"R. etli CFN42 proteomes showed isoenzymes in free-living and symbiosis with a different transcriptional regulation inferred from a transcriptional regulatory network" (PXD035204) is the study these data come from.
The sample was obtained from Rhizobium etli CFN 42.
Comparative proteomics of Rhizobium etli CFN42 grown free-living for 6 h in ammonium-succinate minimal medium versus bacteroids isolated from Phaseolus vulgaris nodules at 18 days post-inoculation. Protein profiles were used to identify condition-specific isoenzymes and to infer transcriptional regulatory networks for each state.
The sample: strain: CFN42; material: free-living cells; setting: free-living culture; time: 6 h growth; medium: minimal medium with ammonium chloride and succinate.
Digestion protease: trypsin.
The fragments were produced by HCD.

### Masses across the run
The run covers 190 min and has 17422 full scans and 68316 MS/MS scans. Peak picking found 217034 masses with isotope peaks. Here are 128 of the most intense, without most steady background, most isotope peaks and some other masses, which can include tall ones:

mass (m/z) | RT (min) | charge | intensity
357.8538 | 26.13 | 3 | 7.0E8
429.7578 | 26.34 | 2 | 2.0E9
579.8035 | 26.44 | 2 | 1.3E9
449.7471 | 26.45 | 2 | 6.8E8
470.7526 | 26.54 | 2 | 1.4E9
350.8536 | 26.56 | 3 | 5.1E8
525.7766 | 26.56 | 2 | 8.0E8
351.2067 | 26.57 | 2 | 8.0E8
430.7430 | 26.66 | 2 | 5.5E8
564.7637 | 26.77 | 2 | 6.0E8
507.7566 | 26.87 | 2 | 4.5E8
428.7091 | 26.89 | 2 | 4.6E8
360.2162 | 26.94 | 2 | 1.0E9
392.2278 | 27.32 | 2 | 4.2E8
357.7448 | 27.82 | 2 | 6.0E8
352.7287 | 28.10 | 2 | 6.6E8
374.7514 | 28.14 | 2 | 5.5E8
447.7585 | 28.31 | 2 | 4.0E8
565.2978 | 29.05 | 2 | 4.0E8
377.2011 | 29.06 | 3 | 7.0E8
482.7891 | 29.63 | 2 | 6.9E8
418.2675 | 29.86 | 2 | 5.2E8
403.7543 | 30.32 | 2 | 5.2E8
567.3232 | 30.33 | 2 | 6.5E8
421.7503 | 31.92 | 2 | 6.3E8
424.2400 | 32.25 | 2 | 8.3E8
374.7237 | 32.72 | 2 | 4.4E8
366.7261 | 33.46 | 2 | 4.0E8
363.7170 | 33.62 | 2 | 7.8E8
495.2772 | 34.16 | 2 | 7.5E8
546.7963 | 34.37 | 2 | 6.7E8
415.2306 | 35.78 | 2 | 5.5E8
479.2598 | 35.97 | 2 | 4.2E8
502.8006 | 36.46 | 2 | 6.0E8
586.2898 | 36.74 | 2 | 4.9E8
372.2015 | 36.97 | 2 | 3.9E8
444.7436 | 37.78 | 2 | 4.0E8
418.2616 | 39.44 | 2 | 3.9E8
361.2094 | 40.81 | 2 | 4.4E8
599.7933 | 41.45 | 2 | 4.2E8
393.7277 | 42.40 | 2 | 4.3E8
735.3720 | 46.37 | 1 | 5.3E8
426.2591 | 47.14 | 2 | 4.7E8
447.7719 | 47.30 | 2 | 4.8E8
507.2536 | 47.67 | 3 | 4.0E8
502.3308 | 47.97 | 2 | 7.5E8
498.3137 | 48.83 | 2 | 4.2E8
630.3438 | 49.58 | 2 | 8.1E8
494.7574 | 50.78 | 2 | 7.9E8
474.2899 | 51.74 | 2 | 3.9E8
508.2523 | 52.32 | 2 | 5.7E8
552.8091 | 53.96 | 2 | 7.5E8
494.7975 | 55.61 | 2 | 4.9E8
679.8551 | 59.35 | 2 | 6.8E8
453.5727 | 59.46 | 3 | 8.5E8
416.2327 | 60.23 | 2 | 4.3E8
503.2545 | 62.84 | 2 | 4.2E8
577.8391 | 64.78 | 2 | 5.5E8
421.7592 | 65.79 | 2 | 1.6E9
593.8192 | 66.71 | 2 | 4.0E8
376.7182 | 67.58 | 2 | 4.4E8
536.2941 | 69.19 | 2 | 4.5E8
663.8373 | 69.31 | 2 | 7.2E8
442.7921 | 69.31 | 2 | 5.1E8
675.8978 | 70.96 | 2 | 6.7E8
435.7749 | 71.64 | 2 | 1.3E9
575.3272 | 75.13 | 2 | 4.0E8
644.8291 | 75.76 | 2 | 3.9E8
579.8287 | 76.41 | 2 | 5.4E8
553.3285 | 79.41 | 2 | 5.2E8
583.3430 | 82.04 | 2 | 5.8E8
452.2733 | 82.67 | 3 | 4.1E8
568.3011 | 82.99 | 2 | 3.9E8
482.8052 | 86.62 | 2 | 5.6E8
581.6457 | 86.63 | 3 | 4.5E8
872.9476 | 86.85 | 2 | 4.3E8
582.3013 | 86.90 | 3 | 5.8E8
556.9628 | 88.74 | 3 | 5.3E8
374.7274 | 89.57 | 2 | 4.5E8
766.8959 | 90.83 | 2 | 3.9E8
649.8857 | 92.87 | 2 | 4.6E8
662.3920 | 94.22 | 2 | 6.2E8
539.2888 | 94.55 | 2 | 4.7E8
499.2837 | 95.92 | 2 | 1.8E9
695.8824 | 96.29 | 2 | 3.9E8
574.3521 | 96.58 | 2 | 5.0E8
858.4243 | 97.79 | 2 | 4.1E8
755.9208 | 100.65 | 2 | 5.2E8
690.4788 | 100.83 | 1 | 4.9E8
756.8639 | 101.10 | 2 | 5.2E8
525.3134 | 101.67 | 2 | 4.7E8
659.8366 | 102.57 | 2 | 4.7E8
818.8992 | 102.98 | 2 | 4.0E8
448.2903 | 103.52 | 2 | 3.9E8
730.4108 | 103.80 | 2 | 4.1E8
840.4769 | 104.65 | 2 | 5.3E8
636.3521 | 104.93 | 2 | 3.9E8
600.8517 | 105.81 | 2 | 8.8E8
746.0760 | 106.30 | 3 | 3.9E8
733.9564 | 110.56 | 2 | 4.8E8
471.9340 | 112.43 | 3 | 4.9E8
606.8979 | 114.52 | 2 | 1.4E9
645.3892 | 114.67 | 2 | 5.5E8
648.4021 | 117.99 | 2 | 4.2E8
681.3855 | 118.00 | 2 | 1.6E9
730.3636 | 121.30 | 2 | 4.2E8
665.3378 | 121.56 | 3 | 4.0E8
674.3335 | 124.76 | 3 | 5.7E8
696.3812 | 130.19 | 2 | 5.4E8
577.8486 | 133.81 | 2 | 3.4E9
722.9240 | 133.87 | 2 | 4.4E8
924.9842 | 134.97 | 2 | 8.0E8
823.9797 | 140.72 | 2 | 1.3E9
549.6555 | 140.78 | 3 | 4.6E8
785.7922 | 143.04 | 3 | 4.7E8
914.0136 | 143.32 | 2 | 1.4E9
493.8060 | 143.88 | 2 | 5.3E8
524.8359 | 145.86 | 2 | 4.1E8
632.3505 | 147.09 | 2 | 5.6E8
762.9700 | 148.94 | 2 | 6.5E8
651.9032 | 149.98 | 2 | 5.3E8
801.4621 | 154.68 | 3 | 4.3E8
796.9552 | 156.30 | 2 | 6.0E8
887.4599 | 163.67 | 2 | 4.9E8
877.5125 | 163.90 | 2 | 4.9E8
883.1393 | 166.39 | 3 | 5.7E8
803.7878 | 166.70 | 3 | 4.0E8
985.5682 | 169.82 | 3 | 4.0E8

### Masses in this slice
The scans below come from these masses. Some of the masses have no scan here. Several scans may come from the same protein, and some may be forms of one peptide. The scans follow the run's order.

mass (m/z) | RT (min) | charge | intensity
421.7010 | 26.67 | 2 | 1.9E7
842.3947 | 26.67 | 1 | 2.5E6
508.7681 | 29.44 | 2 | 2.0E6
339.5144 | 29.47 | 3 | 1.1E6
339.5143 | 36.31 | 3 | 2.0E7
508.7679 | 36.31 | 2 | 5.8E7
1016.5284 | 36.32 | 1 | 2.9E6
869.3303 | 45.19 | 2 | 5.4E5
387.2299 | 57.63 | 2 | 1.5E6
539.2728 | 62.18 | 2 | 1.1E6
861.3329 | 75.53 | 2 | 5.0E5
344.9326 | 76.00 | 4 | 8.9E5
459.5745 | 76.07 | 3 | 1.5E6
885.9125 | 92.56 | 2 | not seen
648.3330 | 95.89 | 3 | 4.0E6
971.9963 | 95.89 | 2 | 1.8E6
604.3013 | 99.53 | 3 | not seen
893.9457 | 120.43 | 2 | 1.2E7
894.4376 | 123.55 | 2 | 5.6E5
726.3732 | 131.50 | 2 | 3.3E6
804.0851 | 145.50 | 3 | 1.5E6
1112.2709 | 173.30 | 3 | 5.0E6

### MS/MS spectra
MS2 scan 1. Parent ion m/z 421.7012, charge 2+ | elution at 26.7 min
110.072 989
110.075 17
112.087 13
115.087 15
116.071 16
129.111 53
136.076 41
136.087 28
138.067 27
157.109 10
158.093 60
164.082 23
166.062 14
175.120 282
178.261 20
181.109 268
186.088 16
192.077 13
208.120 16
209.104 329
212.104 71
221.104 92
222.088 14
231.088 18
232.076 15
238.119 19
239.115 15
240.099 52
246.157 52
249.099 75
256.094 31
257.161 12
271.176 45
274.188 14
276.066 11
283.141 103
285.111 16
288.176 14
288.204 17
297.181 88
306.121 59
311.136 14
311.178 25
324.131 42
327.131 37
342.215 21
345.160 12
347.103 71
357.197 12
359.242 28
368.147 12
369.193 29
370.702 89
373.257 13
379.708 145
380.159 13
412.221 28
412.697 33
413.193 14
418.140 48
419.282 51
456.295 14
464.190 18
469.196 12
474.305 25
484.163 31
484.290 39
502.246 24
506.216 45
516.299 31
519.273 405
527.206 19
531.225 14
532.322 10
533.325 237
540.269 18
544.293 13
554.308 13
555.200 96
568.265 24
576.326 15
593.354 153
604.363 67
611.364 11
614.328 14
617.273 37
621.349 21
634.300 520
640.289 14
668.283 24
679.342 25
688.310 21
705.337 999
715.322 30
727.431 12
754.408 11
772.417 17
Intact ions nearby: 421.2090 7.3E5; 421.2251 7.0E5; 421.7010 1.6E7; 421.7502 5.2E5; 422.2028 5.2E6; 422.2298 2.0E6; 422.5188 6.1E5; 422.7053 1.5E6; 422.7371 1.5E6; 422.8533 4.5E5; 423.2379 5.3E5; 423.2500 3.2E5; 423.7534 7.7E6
What each peak is: 110.072: H immonium, 112.087: R-NH3 immonium, 157.109: y1-H2O, 158.093: y1-NH3, 175.120: y1, 181.109: a2, 209.104: b2, 232.076: int(C[+57.0215]A), 271.176: y2-NH3, 276.066: int(DC[+57.0215]), 288.204: y2, 306.121: b3-H2O, 324.131: b3, 342.215: y3-NH3, 345.160: int(C[+57.0215]AI), 347.103: int(ADC[+57.0215]), 359.242: y3, 412.697: p-H2O++, 413.193: p-NH3++, 418.140: int(ADC[+57.0215]A), 484.163: b4, 502.246: y4-NH3, 519.273: y4, 527.206: a5, 555.200: b5, 617.273: y5-NH3, 634.300: y5, 640.289: a6, 668.283: b6, 688.310: y6-NH3, 705.337: y6
Call: HADC[+57.0215]AIR (firm)
From: HTH-type transcriptional regulator TtuA (RHE_CH02976, Q2K5Z3)

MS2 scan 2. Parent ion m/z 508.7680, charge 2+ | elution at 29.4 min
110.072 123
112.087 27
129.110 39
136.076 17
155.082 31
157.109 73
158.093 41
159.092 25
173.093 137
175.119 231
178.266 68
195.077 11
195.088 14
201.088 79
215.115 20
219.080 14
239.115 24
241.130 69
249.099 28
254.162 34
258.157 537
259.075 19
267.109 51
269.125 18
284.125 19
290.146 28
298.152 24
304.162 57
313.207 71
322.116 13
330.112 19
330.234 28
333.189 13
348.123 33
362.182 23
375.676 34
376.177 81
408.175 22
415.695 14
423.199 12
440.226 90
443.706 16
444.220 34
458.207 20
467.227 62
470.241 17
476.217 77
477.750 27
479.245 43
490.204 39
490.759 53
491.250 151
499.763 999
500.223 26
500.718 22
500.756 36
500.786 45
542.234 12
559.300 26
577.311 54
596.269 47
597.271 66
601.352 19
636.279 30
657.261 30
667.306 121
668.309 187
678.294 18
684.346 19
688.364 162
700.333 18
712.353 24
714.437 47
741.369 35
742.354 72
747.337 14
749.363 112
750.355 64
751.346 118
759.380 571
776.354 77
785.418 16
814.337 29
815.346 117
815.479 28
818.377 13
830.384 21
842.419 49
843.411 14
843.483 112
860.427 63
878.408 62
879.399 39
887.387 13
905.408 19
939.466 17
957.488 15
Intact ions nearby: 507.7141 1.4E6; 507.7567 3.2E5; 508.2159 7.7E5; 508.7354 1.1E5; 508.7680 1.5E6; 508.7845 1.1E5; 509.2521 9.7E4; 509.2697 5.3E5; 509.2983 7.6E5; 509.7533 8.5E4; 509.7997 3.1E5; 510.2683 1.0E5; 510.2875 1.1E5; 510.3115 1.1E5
What each peak is: 112.087: R-NH3 immonium, 157.109: y1-H2O, 158.093: y1-NH3, 175.119: y1, 254.162: b2, 258.157: y2-H2O, 284.125: int(PGE), 333.189: y3, 362.182: b7-H2O++, 423.199: b4-NH3, 440.226: b4, 499.763: p-H2O++, 559.300: y5-H2O, 577.311: y5, 684.346: b6, 741.369: b7, 842.419: b8, 860.427: y8
Call: RPGEPFGTR (firm)
From: Aspartyl/glutamyl-tRNA(Asn/Gln) amidotransferase subunit B (gatB, Q2K933)
Probable second peptide in the scan: AEM[+15.9949]AEYER [z=2] - 201.088: b2, 304.162: y2, 348.123: b3, 467.227: y3, 596.269: y4, 667.306: y5, 814.337: y6

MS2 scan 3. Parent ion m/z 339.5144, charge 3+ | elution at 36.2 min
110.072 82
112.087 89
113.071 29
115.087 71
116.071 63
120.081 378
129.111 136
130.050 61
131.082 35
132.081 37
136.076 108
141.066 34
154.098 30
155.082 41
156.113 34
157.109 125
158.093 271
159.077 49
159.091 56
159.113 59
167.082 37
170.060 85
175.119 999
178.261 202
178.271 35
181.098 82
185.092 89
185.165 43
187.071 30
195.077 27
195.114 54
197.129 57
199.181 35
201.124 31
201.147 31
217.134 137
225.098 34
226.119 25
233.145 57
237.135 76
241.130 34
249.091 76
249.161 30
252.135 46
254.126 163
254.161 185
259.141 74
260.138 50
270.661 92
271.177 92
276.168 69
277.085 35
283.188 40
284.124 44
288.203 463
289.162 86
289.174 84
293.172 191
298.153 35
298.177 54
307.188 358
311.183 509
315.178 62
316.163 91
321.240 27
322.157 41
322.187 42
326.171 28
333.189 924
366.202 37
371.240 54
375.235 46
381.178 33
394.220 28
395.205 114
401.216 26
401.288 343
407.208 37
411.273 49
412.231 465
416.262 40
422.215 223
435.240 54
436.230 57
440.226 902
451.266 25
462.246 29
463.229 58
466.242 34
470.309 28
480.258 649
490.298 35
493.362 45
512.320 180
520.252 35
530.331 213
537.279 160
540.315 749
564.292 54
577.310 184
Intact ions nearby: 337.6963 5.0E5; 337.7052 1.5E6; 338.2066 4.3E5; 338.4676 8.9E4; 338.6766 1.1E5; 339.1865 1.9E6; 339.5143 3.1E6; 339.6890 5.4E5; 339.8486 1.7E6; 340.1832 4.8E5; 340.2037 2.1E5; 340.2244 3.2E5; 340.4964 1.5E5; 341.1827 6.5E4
Same neutral mass as scan 2, at another charge, but 7 min later. The peaks in common include scan 2's b2, b4, y1, y3 and y5.
What each peak is: 112.087: R-NH3 immonium, 120.081: F immonium, 131.082: int(GT-CO), 141.066: int(GT-H2O), 155.082: int(PG), 157.109: y1-H2O, 158.093: y1-NH3, 159.077: int(GT), 175.119: y1, 187.071: int(GE), 237.135: b2-NH3, 254.161: b2, 259.141: y2-NH3, 260.138: b5-H2O++, 276.168: y2, 283.188: a3, 284.124: int(PGE), 289.162: y5++, 293.172: b3-H2O, 311.183: b3, 315.178: y3-H2O, 316.163: y3-NH3, 333.189: y3, 381.178: int(PGEP), 412.231: a4, 422.215: b4-H2O, 440.226: b4, 462.246: y4-H2O, 463.229: y4-NH3, 480.258: y4, 520.252: b5-NH3, 537.279: b5, 577.310: y5
Call: RPGEPFGTR (firm)
From: Aspartyl/glutamyl-tRNA(Asn/Gln) amidotransferase subunit B (gatB, Q2K933)

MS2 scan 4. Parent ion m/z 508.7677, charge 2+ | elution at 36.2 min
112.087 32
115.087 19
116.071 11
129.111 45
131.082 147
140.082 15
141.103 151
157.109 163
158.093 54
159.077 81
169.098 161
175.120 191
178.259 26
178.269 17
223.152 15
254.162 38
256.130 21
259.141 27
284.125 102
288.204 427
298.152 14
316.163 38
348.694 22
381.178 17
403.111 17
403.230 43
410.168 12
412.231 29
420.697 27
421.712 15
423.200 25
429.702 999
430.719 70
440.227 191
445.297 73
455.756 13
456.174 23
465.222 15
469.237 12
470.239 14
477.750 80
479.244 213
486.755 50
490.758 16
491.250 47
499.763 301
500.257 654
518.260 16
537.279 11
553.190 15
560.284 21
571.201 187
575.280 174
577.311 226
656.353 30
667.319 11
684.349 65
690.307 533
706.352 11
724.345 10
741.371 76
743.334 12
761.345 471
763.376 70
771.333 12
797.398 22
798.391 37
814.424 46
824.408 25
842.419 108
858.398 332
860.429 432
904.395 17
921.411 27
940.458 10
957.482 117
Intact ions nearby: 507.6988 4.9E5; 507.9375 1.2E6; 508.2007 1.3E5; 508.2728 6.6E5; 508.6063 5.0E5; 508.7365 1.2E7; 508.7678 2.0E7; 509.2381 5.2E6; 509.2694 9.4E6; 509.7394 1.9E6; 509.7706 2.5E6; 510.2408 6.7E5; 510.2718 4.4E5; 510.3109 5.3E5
Same neutral mass as scan 3, at another charge and at about the same time. Shared peaks include that scan's b2, b4, b5, y1 and y5.
What each peak is: 112.087: R-NH3 immonium, 157.109: y1-H2O, 158.093: y1-NH3, 175.120: y1, 254.162: b2, 259.141: y2-NH3, 284.125: int(PGE), 316.163: y3-NH3, 381.178: int(PGEP), 412.231: a4, 421.712: b8++, 423.200: b4-NH3, 430.719: y8++, 440.227: b4, 499.763: p-H2O++, 500.257: p-NH3++, 537.279: b5, 560.284: y5-NH3, 577.311: y5, 656.353: a6, 667.319: b6-NH3, 684.349: b6, 706.352: y6, 724.345: b7-NH3, 741.371: b7, 763.376: y7, 814.424: a8, 824.408: b8-H2O, 842.419: b8, 860.429: y8
Call: RPGEPFGTR (firm)
From: Aspartyl/glutamyl-tRNA(Asn/Gln) amidotransferase subunit B (gatB, Q2K933)

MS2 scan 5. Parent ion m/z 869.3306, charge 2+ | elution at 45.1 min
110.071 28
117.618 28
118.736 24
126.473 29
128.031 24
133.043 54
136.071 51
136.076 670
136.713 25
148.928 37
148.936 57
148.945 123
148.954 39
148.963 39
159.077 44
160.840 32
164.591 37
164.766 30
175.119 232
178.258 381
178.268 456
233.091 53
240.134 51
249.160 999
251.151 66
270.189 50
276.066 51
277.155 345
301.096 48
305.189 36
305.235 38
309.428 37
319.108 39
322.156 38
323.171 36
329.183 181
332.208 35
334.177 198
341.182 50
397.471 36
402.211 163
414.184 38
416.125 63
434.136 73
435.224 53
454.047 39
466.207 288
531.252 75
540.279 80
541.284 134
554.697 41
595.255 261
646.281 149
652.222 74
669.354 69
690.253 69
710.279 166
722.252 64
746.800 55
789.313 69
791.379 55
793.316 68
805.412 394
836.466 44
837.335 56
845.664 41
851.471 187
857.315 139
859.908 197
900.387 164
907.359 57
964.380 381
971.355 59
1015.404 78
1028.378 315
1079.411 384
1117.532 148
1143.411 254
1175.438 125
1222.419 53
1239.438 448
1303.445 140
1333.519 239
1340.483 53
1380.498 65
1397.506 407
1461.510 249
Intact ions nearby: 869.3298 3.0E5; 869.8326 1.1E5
What each peak is: 133.043: C(cam) immonium, 136.076: Y immonium, 175.119: y1, 249.160: a2, 277.155: b2, 301.096: int(GTC[+57.0215]-H2O), 319.108: int(GTC[+57.0215]), 322.156: y2, 334.177: b3, 402.211: y4-CH4SO, 434.136: int(GTC[+57.0215]D), 435.224: b4, 466.207: y4, 531.252: y5-CH4SO, 595.255: b5, 646.281: y6-CH4SO, 652.222: y11++, 710.279: b6, 722.252: y13-H2O++, 793.316: y7-CH4SO, 837.335: p-CH4SO++, 857.315: y7, 907.359: y8-CH4SO, 964.380: y9-CH4SO, 971.355: y8, 1028.378: b9, 1079.411: y10-CH4SO, 1143.411: b10, 1239.438: y11-CH4SO, 1303.445: y11, 1340.483: y12-CH4SO, 1397.506: y13-CH4SO, 1461.510: y13
Call: YLGTC[+57.0215]DGNM[+15.9949]DEGSM[+15.9949]R (firm)
From: Aspartyl/glutamyl-tRNA(Asn/Gln) amidotransferase subunit B (gatB, Q2K933)

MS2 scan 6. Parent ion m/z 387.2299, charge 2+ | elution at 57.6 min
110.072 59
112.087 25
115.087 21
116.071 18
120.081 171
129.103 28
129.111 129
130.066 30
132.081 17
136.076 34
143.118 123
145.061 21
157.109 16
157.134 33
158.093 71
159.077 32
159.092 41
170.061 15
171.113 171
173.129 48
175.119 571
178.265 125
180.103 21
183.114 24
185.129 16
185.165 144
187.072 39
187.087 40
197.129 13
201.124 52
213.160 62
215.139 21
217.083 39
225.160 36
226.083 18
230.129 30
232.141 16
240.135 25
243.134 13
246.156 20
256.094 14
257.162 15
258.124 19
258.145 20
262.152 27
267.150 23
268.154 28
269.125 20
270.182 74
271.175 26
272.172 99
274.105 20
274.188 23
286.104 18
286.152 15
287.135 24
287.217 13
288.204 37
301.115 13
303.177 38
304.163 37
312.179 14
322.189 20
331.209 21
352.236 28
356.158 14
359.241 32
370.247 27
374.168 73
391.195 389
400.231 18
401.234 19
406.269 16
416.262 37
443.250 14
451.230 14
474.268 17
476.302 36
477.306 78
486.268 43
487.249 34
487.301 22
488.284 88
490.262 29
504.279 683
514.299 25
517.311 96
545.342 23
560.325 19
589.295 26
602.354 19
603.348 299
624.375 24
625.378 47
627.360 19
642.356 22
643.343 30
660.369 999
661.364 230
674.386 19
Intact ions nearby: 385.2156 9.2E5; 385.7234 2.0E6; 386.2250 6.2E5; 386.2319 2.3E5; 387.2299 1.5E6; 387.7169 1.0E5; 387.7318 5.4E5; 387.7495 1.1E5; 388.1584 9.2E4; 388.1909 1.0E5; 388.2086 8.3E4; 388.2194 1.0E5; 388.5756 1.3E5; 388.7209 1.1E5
What each peak is: 112.087: R-NH3 immonium, 143.118: a2, 157.109: y1-H2O, 158.093: y1-NH3, 171.113: b2, 173.129: int(LS-CO), 175.119: y1, 183.114: int(LS-H2O), 185.165: int(VL-CO), 201.124: int(LS), 213.160: int(VL), 217.083: int(SE), 270.182: b3, 286.152: y2-H2O, 287.135: y2-NH3, 304.163: y2, 374.168: y3-NH3, 391.195: y3, 486.268: y4-H2O, 487.249: y4-NH3, 504.279: y4, 603.348: y5, 642.356: y6-H2O, 643.343: y6-NH3, 660.369: y6
Call: LGVLSER (firm)
From: Pyrroline-5-carboxylate reductase (proC, Q2JYN7)

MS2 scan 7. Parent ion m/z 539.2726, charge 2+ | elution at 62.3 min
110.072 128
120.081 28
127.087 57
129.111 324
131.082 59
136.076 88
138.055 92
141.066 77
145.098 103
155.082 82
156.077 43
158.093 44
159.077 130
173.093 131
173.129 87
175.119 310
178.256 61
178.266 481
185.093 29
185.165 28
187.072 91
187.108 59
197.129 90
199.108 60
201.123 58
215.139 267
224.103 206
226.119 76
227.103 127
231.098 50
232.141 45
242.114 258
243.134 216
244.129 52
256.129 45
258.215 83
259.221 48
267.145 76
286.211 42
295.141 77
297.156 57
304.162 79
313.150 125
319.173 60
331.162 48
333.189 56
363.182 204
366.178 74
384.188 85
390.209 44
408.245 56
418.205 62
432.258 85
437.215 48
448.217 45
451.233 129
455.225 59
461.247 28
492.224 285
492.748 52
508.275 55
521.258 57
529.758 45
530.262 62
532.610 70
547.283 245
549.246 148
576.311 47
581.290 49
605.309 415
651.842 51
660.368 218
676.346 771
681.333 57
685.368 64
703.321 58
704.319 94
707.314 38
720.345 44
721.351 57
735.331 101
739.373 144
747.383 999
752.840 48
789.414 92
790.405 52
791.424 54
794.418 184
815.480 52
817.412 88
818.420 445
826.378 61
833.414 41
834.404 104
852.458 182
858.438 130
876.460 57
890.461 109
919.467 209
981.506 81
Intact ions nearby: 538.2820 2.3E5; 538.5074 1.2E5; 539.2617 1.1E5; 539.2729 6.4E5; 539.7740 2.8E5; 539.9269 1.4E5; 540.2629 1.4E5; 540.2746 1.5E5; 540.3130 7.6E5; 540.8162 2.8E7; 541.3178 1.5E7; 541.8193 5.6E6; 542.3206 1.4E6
What each peak is: 131.082: a2, 141.066: b2-H2O, 158.093: y1-NH3, 159.077: b2, 175.119: y1, 226.119: int(TAA-H2O), 242.114: b3-H2O, 244.129: int(TAA), 313.150: b4-H2O, 331.162: b4, 363.182: y3, 384.188: b5-H2O, 451.233: y9-H2O++, 455.225: b6-H2O, 492.224: y4, 530.262: p-H2O++, 605.309: y5, 676.346: y6, 747.383: y7, 818.420: y8, 919.467: y9
Call: GTTAAAIEGMR (firm)
From: Pyrroline-5-carboxylate reductase (proC, Q2JYN7)

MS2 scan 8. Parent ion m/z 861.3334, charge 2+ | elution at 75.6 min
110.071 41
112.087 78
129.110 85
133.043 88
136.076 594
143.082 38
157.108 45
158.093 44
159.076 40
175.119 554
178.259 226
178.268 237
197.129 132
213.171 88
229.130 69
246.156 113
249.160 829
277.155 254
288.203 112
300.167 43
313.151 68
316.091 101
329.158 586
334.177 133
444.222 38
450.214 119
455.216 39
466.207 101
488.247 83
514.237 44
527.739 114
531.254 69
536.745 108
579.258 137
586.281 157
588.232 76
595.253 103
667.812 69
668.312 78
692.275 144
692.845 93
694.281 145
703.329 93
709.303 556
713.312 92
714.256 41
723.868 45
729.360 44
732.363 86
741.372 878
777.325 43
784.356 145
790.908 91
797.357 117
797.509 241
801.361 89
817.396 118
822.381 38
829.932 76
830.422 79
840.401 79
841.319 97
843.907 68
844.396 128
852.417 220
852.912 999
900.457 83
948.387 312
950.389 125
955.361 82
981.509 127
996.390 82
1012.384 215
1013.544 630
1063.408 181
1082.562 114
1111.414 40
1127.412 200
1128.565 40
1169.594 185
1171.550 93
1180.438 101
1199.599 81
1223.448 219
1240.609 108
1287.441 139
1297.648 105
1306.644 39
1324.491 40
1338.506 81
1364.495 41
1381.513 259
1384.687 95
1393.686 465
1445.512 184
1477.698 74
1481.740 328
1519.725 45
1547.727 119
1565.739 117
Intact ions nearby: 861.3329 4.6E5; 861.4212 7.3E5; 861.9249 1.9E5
Relative to scan 5, this peptide measures about 15.99 Da lighter. Shared peaks include that scan's b2, b3, b5 and y1. Shifted by that mass: scan 5's y4 to 450.214, y7 to 841.319, y8 to 955.361, y11 to 1287.441, y13 to 1445.512.
What each peak is: 112.087: R-NH3 immonium, 133.043: C(cam) immonium, 136.076: Y immonium, 157.108: y1-H2O, 158.093: y1-NH3, 175.119: y1, 249.160: a2, 277.155: b2, 334.177: b3, 450.214: y4, 579.258: y5, 595.253: b5, 692.275: b6-H2O, 694.281: y6, 714.256: y13-H2O++, 777.325: y7-CH4SO, 841.319: y7, 948.387: y9-CH4SO, 955.361: y8, 1012.384: y9, 1063.408: y10-CH4SO, 1127.412: y10, 1223.448: y11-CH4SO, 1287.441: y11, 1324.491: y12-CH4SO, 1381.513: y13-CH4SO, 1445.512: y13
Call: YLGTC[+57.0215]DGNM[+15.9949]DEGSMR (firm)
From: Aspartyl/glutamyl-tRNA(Asn/Gln) amidotransferase subunit B (gatB, Q2K933)
Probable second peptide in the scan: RGDGHADLSYVYAAAR [z=2] - 246.156: y2, 329.158: b3, 709.303: b7, 822.381: b8, 900.457: y8, 1013.544: y9, 1128.565: y10, 1171.550: b11, 1199.599: y11, 1393.686: y13, 1547.727: b15, 1565.739: y15

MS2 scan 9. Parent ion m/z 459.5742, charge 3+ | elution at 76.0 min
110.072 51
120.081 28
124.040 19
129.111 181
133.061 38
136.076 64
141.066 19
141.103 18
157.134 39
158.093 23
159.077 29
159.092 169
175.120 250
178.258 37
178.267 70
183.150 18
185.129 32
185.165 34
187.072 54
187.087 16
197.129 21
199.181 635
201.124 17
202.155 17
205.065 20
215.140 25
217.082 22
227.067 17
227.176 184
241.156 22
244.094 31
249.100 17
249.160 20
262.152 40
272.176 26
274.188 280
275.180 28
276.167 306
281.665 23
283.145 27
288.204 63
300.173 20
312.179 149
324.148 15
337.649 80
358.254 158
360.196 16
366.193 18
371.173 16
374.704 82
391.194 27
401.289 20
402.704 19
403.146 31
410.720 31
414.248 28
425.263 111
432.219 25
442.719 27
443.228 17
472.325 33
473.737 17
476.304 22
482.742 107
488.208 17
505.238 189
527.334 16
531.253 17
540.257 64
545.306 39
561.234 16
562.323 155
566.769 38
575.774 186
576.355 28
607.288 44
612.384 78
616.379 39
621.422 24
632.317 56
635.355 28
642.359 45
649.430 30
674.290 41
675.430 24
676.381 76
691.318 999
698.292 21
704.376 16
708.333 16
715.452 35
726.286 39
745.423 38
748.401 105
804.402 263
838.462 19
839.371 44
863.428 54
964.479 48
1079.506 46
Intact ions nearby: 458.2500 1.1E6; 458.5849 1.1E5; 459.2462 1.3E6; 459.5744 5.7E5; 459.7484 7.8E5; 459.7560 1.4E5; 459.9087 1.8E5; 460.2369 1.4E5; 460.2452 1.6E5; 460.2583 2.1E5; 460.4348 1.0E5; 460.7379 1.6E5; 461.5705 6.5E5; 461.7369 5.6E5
What each peak is: 110.072: H immonium, 158.093: y1-NH3, 159.092: W immonium, 175.120: y1, 199.181: a2, 227.176: b2, 281.665: y4++, 312.179: y2, 366.193: y5-NH3++, 374.704: y5++, 403.146: int(ADTD), 425.263: y3, 432.219: y6++, 473.737: y7-H2O++, 482.742: y7++, 531.253: y8-H2O++, 540.257: y8++, 562.323: y4, 566.769: y9-H2O++, 575.774: y9++, 632.317: y10++, 748.401: y5, 863.428: y6, 964.479: y7, 1079.506: y8
Call: ILADTDWHIHR (firm)
From: Formiminoglutamase protein (hutG, Q2K065)

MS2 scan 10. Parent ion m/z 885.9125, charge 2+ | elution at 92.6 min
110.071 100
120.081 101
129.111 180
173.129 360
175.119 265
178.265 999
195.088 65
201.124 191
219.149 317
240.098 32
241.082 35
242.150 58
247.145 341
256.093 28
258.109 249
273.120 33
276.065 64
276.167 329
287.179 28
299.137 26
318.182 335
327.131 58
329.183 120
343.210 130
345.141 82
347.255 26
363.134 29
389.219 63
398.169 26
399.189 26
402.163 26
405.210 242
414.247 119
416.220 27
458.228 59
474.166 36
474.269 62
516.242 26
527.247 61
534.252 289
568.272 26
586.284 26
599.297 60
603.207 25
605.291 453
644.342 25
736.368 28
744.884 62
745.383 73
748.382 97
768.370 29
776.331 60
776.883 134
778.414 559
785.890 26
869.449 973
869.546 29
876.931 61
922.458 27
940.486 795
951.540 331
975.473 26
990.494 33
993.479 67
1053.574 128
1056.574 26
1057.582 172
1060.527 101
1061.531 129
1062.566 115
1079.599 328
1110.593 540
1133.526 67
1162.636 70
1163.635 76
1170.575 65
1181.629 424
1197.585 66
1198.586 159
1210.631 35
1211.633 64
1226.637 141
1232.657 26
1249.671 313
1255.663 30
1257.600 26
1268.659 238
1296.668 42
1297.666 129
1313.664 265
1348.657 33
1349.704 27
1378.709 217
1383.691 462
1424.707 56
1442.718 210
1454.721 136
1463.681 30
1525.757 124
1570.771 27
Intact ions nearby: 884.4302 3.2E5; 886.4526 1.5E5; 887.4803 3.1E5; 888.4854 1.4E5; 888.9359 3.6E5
What each peak is: -
Call: unassigned

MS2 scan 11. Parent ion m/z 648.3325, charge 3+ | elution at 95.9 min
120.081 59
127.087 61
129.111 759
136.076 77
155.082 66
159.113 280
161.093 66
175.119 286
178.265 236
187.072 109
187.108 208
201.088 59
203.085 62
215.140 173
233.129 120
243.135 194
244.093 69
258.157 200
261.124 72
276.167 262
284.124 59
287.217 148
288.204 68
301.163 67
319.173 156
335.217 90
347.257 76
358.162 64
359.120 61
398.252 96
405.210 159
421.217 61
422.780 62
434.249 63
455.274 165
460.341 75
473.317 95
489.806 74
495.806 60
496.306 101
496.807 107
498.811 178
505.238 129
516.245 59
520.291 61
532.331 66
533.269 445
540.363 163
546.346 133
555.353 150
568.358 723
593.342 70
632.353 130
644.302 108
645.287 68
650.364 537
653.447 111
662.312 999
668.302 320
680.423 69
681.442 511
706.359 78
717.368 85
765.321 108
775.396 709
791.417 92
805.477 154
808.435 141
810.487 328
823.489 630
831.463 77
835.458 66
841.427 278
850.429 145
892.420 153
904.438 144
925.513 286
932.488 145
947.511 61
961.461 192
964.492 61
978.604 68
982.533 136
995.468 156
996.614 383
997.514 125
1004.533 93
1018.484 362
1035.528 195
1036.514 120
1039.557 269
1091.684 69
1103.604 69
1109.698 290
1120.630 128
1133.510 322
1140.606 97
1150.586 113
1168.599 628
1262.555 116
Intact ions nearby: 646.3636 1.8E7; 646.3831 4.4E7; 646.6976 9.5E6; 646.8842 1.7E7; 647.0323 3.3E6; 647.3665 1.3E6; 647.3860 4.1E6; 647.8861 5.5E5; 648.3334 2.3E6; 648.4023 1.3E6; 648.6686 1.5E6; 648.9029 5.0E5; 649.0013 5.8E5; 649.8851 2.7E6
What each peak is: 175.119: y1, 187.072: int(GE), 215.140: int(LE-CO), 243.135: int(LE), 244.093: int(GGE), 258.157: y2-H2O, 276.167: y2, 358.162: int(LED), 359.120: int(EDGG), 398.252: b3, 405.210: y3, 455.274: b4, 516.245: y4-NH3, 533.269: y4, 540.363: a5, 568.358: b5, 644.302: y5-H2O, 645.287: y5-NH3, 653.447: a6, 662.312: y5, 681.442: b6, 775.396: y6, 810.487: b7, 904.438: y7, 925.513: b8, 961.461: y8, 982.533: b9, 1018.484: y9, 1039.557: b10, 1133.510: y10, 1140.606: a11, 1150.586: b11-H2O, 1168.599: b11, 1262.555: y11
Call: RQIGILEDGGEIEQETR (firm)
From: Aspartyl/glutamyl-tRNA(Asn/Gln) amidotransferase subunit B (gatB, Q2K933)

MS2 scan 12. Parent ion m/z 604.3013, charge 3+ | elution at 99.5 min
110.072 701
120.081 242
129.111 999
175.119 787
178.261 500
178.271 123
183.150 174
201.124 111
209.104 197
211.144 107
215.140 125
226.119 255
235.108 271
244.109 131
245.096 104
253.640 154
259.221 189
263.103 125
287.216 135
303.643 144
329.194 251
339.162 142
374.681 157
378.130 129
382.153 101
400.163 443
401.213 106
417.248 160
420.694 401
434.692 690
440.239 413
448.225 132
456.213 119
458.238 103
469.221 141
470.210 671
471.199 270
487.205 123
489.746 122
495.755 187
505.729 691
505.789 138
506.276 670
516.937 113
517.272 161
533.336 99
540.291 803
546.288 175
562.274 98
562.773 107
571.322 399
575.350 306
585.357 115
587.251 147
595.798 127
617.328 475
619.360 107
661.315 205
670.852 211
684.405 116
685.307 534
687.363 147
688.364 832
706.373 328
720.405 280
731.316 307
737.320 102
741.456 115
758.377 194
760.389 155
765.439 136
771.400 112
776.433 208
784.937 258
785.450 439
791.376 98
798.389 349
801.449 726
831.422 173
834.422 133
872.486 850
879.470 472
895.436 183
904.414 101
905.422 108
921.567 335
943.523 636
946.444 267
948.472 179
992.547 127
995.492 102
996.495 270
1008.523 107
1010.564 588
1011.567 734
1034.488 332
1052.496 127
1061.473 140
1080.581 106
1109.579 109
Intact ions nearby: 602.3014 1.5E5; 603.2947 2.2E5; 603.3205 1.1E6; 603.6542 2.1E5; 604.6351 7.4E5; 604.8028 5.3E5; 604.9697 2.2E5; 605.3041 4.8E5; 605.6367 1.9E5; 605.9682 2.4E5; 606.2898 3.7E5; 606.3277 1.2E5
What each peak is: 110.072: H immonium, 120.081: F immonium, 175.119: y1, 235.108: a2, 245.096: b2-H2O, 263.103: b2, 382.153: b3-H2O, 400.163: b3, 417.248: y3, 434.692: b7++, 469.221: int(HAPY), 470.210: b8++, 471.199: b4, 505.729: b9++, 516.937: y14+++, 517.272: y14+++ 13C, 546.288: y4, 562.274: b10++, 562.773: b10++ 13C, 617.328: y5, 670.852: y12++, 688.364: y6, 706.373: y13++, 731.316: b6, 801.449: y7, 872.486: y8, 943.523: y9, 1080.581: y10
Call: DFHAPYHAALAAEIER (firm)
From: Formiminoglutamase protein (hutG, Q2K065)
Probable second peptide in the scan: THFGNQIPQTIIEPGR [z=3] - 329.194: y3, 458.238: y4, 571.322: y5, 684.405: y6, 685.307: b6, 785.450: y7, 798.389: b7, 1010.564: y9

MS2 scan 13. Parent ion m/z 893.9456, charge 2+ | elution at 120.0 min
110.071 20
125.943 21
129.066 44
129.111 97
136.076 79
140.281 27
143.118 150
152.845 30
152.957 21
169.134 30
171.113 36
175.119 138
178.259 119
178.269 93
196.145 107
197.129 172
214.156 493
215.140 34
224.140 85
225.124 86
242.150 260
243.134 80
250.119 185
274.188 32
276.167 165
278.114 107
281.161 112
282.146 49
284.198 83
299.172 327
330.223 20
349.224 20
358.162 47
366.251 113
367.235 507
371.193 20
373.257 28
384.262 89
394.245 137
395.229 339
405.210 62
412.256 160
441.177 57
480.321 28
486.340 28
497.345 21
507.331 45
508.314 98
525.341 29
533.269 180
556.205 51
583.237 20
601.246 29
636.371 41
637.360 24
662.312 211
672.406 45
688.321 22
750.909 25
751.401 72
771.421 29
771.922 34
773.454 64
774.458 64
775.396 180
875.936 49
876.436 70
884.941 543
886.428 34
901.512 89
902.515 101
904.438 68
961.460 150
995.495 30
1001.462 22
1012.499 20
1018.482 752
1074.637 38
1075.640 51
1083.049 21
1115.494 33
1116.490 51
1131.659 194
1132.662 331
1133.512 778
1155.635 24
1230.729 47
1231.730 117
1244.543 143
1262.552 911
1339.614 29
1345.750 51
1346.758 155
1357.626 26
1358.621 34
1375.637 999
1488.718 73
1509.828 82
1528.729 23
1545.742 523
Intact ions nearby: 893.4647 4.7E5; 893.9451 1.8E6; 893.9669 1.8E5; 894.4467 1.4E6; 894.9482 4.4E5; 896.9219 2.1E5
Compared with scan 11, the neutral mass is about 156.10 Da lighter. The peaks in common include that scan's y4, y5, y6, y7, y8, y9, y10 and y11. Moved by the same mass: scan 11's b3 to 242.150 (b2 here), b4 to 299.172 (b3 here), b5 to 412.256 (b4 here), b6 to 525.341 (b5 here), b11 to 1012.499 (b10 here).
What each peak is: 143.118: int(IG-CO), 171.113: int(IG), 175.119: y1, 214.156: a2, 215.140: int(LE-CO), 224.140: b2-H2O, 225.124: b2-NH3, 242.150: b2, 243.134: int(LE), 276.167: y2, 281.161: b3-H2O, 282.146: b3-NH3, 284.198: int(IGI), 299.172: b3, 358.162: int(LED), 371.193: int(IEQ), 384.262: a4, 394.245: b4-H2O, 395.229: b4-NH3, 405.210: y3, 412.256: b4, 497.345: a5, 507.331: b5-H2O, 508.314: b5-NH3, 525.341: b5, 533.269: y4, 636.371: b6-H2O, 637.360: b6-NH3, 662.312: y5, 688.321: y12++, 751.401: b7-H2O, 775.396: y6, 884.941: p-H2O++, 886.428: y7-H2O, 904.438: y7, 961.460: y8, 1001.462: y9-NH3, 1012.499: b10, 1018.482: y9, 1115.494: y10-H2O, 1116.490: y10-NH3, 1133.512: y10, 1244.543: y11-H2O, 1262.552: y11, 1357.626: y12-H2O, 1358.621: y12-NH3, 1375.637: y12, 1488.718: y13, 1528.729: y14-NH3, 1545.742: y14
Call: QIGILEDGGEIEQETR (firm)
From: Aspartyl/glutamyl-tRNA(Asn/Gln) amidotransferase subunit B (gatB, Q2K933)

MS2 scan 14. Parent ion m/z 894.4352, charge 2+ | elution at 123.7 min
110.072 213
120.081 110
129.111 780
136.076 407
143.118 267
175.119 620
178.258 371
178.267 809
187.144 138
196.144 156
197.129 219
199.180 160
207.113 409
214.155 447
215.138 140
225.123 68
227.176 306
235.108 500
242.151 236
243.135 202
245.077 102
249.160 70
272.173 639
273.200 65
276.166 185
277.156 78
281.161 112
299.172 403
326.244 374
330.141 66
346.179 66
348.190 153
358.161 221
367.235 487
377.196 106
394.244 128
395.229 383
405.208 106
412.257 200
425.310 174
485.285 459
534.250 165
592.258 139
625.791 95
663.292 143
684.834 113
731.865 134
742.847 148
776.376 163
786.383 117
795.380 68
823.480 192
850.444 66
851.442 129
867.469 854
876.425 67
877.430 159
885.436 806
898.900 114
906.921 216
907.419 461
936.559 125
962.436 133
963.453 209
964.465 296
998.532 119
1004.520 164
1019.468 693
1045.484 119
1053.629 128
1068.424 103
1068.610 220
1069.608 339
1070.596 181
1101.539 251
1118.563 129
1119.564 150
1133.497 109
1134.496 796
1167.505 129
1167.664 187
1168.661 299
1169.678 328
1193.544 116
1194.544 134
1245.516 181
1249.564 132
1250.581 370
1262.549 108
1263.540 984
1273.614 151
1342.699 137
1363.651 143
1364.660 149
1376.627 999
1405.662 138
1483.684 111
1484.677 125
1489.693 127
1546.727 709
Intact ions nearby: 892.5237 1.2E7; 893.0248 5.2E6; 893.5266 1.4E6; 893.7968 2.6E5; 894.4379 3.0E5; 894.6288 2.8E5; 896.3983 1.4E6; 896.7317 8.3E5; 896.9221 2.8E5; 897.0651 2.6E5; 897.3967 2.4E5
Compared with scan 13, the neutral mass is about 0.98 Da heavier. Shared peaks include scan 13's b2, b3, b4, y1, y2 and y3. Moved by the same mass: that scan's y4 to 534.250, y5 to 663.292, y6 to 776.376, y8 to 962.436, y9 to 1019.468.
What each peak is: 175.119: y1, 214.155: a2, 225.123: b2-NH3, 242.151: b2, 276.166: y2, 281.161: b3-H2O, 299.172: b3, 358.161: int(LED), 394.244: b4-H2O, 395.229: b4-NH3, 405.208: y3, 412.257: b4, 534.250: y4, 663.292: y5, 776.376: y6, 885.436: p-H2O++, 962.436: y8, 1019.468: y9, 1134.496: y10, 1245.516: y11-H2O, 1263.540: y11, 1376.627: y12, 1489.693: y13, 1546.727: y14
Call: QIGILEDGGEIEQ[+0.9840]ETR (firm)
From: Aspartyl/glutamyl-tRNA(Asn/Gln) amidotransferase subunit B (gatB, Q2K933)

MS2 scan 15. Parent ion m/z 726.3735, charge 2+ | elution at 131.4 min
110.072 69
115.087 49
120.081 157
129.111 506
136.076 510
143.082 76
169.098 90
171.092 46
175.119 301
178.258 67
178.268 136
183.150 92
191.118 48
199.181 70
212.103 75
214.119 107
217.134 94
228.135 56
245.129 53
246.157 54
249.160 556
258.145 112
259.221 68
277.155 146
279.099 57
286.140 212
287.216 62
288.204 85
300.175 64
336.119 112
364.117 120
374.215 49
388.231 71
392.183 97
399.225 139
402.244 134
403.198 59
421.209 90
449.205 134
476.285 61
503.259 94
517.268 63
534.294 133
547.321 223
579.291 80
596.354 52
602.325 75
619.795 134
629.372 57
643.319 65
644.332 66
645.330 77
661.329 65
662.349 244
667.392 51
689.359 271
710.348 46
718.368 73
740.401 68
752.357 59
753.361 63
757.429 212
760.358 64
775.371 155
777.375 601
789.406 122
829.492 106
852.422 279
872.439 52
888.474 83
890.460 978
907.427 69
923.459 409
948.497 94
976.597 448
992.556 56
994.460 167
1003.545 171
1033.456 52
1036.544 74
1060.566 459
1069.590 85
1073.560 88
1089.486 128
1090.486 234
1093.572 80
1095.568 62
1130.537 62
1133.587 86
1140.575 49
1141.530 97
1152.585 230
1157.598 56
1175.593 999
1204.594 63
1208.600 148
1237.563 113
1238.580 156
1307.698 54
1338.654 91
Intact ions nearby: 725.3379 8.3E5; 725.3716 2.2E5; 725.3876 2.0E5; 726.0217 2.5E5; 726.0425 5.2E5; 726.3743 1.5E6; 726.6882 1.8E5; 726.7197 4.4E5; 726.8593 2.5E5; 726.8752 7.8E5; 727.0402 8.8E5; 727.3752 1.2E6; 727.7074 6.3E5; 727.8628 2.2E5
What each peak is: 136.076: Y immonium, 175.119: y1, 249.160: a2, 277.155: b2, 279.099: int(YD), 286.140: int(DGL), 336.119: int(YDG), 392.183: b3, 399.225: int(DGLL), 421.209: a4, 449.205: b4, 476.285: y4, 547.321: y5, 579.291: y11-H2O++, 644.332: y6-H2O, 662.349: y6, 777.375: y7, 890.460: y8, 1003.545: y9, 1060.566: y10, 1175.593: y11, 1338.654: y12
Call: LYDGLLDDATTVR (firm)
From: Formiminoglutamase protein (hutG, Q2K065)

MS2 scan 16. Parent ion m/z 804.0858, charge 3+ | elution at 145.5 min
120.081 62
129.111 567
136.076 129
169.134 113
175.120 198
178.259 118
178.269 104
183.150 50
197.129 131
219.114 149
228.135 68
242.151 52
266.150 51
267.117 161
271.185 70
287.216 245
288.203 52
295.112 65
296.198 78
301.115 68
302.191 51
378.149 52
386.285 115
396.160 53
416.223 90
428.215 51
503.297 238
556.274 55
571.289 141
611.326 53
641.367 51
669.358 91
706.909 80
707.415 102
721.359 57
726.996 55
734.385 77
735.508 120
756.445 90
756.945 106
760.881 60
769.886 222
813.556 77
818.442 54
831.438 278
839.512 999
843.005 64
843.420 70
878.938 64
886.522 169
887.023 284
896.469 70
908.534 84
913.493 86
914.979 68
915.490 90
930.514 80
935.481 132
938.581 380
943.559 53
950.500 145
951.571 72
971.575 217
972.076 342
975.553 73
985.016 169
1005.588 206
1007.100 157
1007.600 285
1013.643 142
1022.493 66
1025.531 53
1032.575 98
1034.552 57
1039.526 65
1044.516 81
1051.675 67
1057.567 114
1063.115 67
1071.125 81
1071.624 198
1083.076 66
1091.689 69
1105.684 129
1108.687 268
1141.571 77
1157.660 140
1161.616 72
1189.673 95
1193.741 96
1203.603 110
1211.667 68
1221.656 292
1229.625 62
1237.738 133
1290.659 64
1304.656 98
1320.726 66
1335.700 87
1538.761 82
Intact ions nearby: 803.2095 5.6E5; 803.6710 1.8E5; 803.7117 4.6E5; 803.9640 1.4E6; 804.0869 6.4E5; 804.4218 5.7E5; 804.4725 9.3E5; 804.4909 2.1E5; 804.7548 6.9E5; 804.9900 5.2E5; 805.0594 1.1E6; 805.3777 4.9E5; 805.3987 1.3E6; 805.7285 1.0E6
What each peak is: 120.081: F immonium, 136.076: Y immonium, 175.120: y1, 416.223: y7++, 707.415: b8-H2O, 721.359: y13++, 734.385: y6, 760.881: y14-H2O++, 769.886: y14++, 831.438: y7, 843.420: y15++, 878.938: y16++, 930.514: y8, 935.481: y17++, 985.016: y18++, 1034.552: y19++, 1083.076: y20++, 1203.603: y11, 1304.656: y12, 1538.761: y14
Call: GTSPVVLAFPHTGTDVPPAIYDR (firm)
From: Formiminoglutamase protein (hutG, Q2K065)

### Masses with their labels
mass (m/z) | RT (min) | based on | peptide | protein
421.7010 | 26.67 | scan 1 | HADC[+57.0215]AIR | HTH-type transcriptional regulator TtuA (Q2K5Z3)
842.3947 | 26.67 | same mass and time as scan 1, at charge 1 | HADC[+57.0215]AIR | HTH-type transcriptional regulator TtuA (Q2K5Z3)
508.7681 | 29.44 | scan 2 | RPGEPFGTR | gatB
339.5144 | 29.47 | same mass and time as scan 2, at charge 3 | RPGEPFGTR | gatB
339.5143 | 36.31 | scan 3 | RPGEPFGTR | gatB
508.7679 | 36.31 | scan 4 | RPGEPFGTR | gatB
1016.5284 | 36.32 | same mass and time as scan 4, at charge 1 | RPGEPFGTR | gatB
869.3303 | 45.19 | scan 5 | YLGTC[+57.0215]DGNM[+15.9949]DEGSM[+15.9949]R | gatB
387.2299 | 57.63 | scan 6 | LGVLSER | proC
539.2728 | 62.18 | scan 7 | GTTAAAIEGMR | proC
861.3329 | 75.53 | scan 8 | YLGTC[+57.0215]DGNM[+15.9949]DEGSMR | gatB
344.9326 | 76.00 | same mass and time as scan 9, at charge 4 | ILADTDWHIHR | hutG
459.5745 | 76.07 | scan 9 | ILADTDWHIHR | hutG
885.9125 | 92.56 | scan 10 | not assigned | -
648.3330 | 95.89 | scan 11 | RQIGILEDGGEIEQETR | gatB
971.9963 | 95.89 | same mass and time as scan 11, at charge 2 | RQIGILEDGGEIEQETR | gatB
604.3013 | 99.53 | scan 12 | DFHAPYHAALAAEIER | hutG
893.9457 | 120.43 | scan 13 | QIGILEDGGEIEQETR | gatB
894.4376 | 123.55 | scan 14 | QIGILEDGGEIEQ[+0.9840]ETR | gatB
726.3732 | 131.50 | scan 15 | LYDGLLDDATTVR | hutG
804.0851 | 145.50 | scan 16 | GTSPVVLAFPHTGTDVPPAIYDR | hutG
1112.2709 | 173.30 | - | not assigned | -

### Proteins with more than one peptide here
- Scans 2, 3, 4, 5, 8, 11, 13 and 14: 4 peptides of Aspartyl/glutamyl-tRNA(Asn/Gln) amidotransferase subunit B (gatB, Q2K933). These scans cover residues 203-217, 226-234 and 256-272 of its 500 residues.
- Scans 6 and 7: 2 peptides of Pyrroline-5-carboxylate reductase (proC, Q2JYN7). These scans cover residues 96-102 and 228-238 of its 264 residues.
- Scans 9, 12, 15 and 16: 4 peptides of Formiminoglutamase protein (hutG, Q2K065). These scans cover residues 11-33, 40-63 and 120-135 of its 268 residues.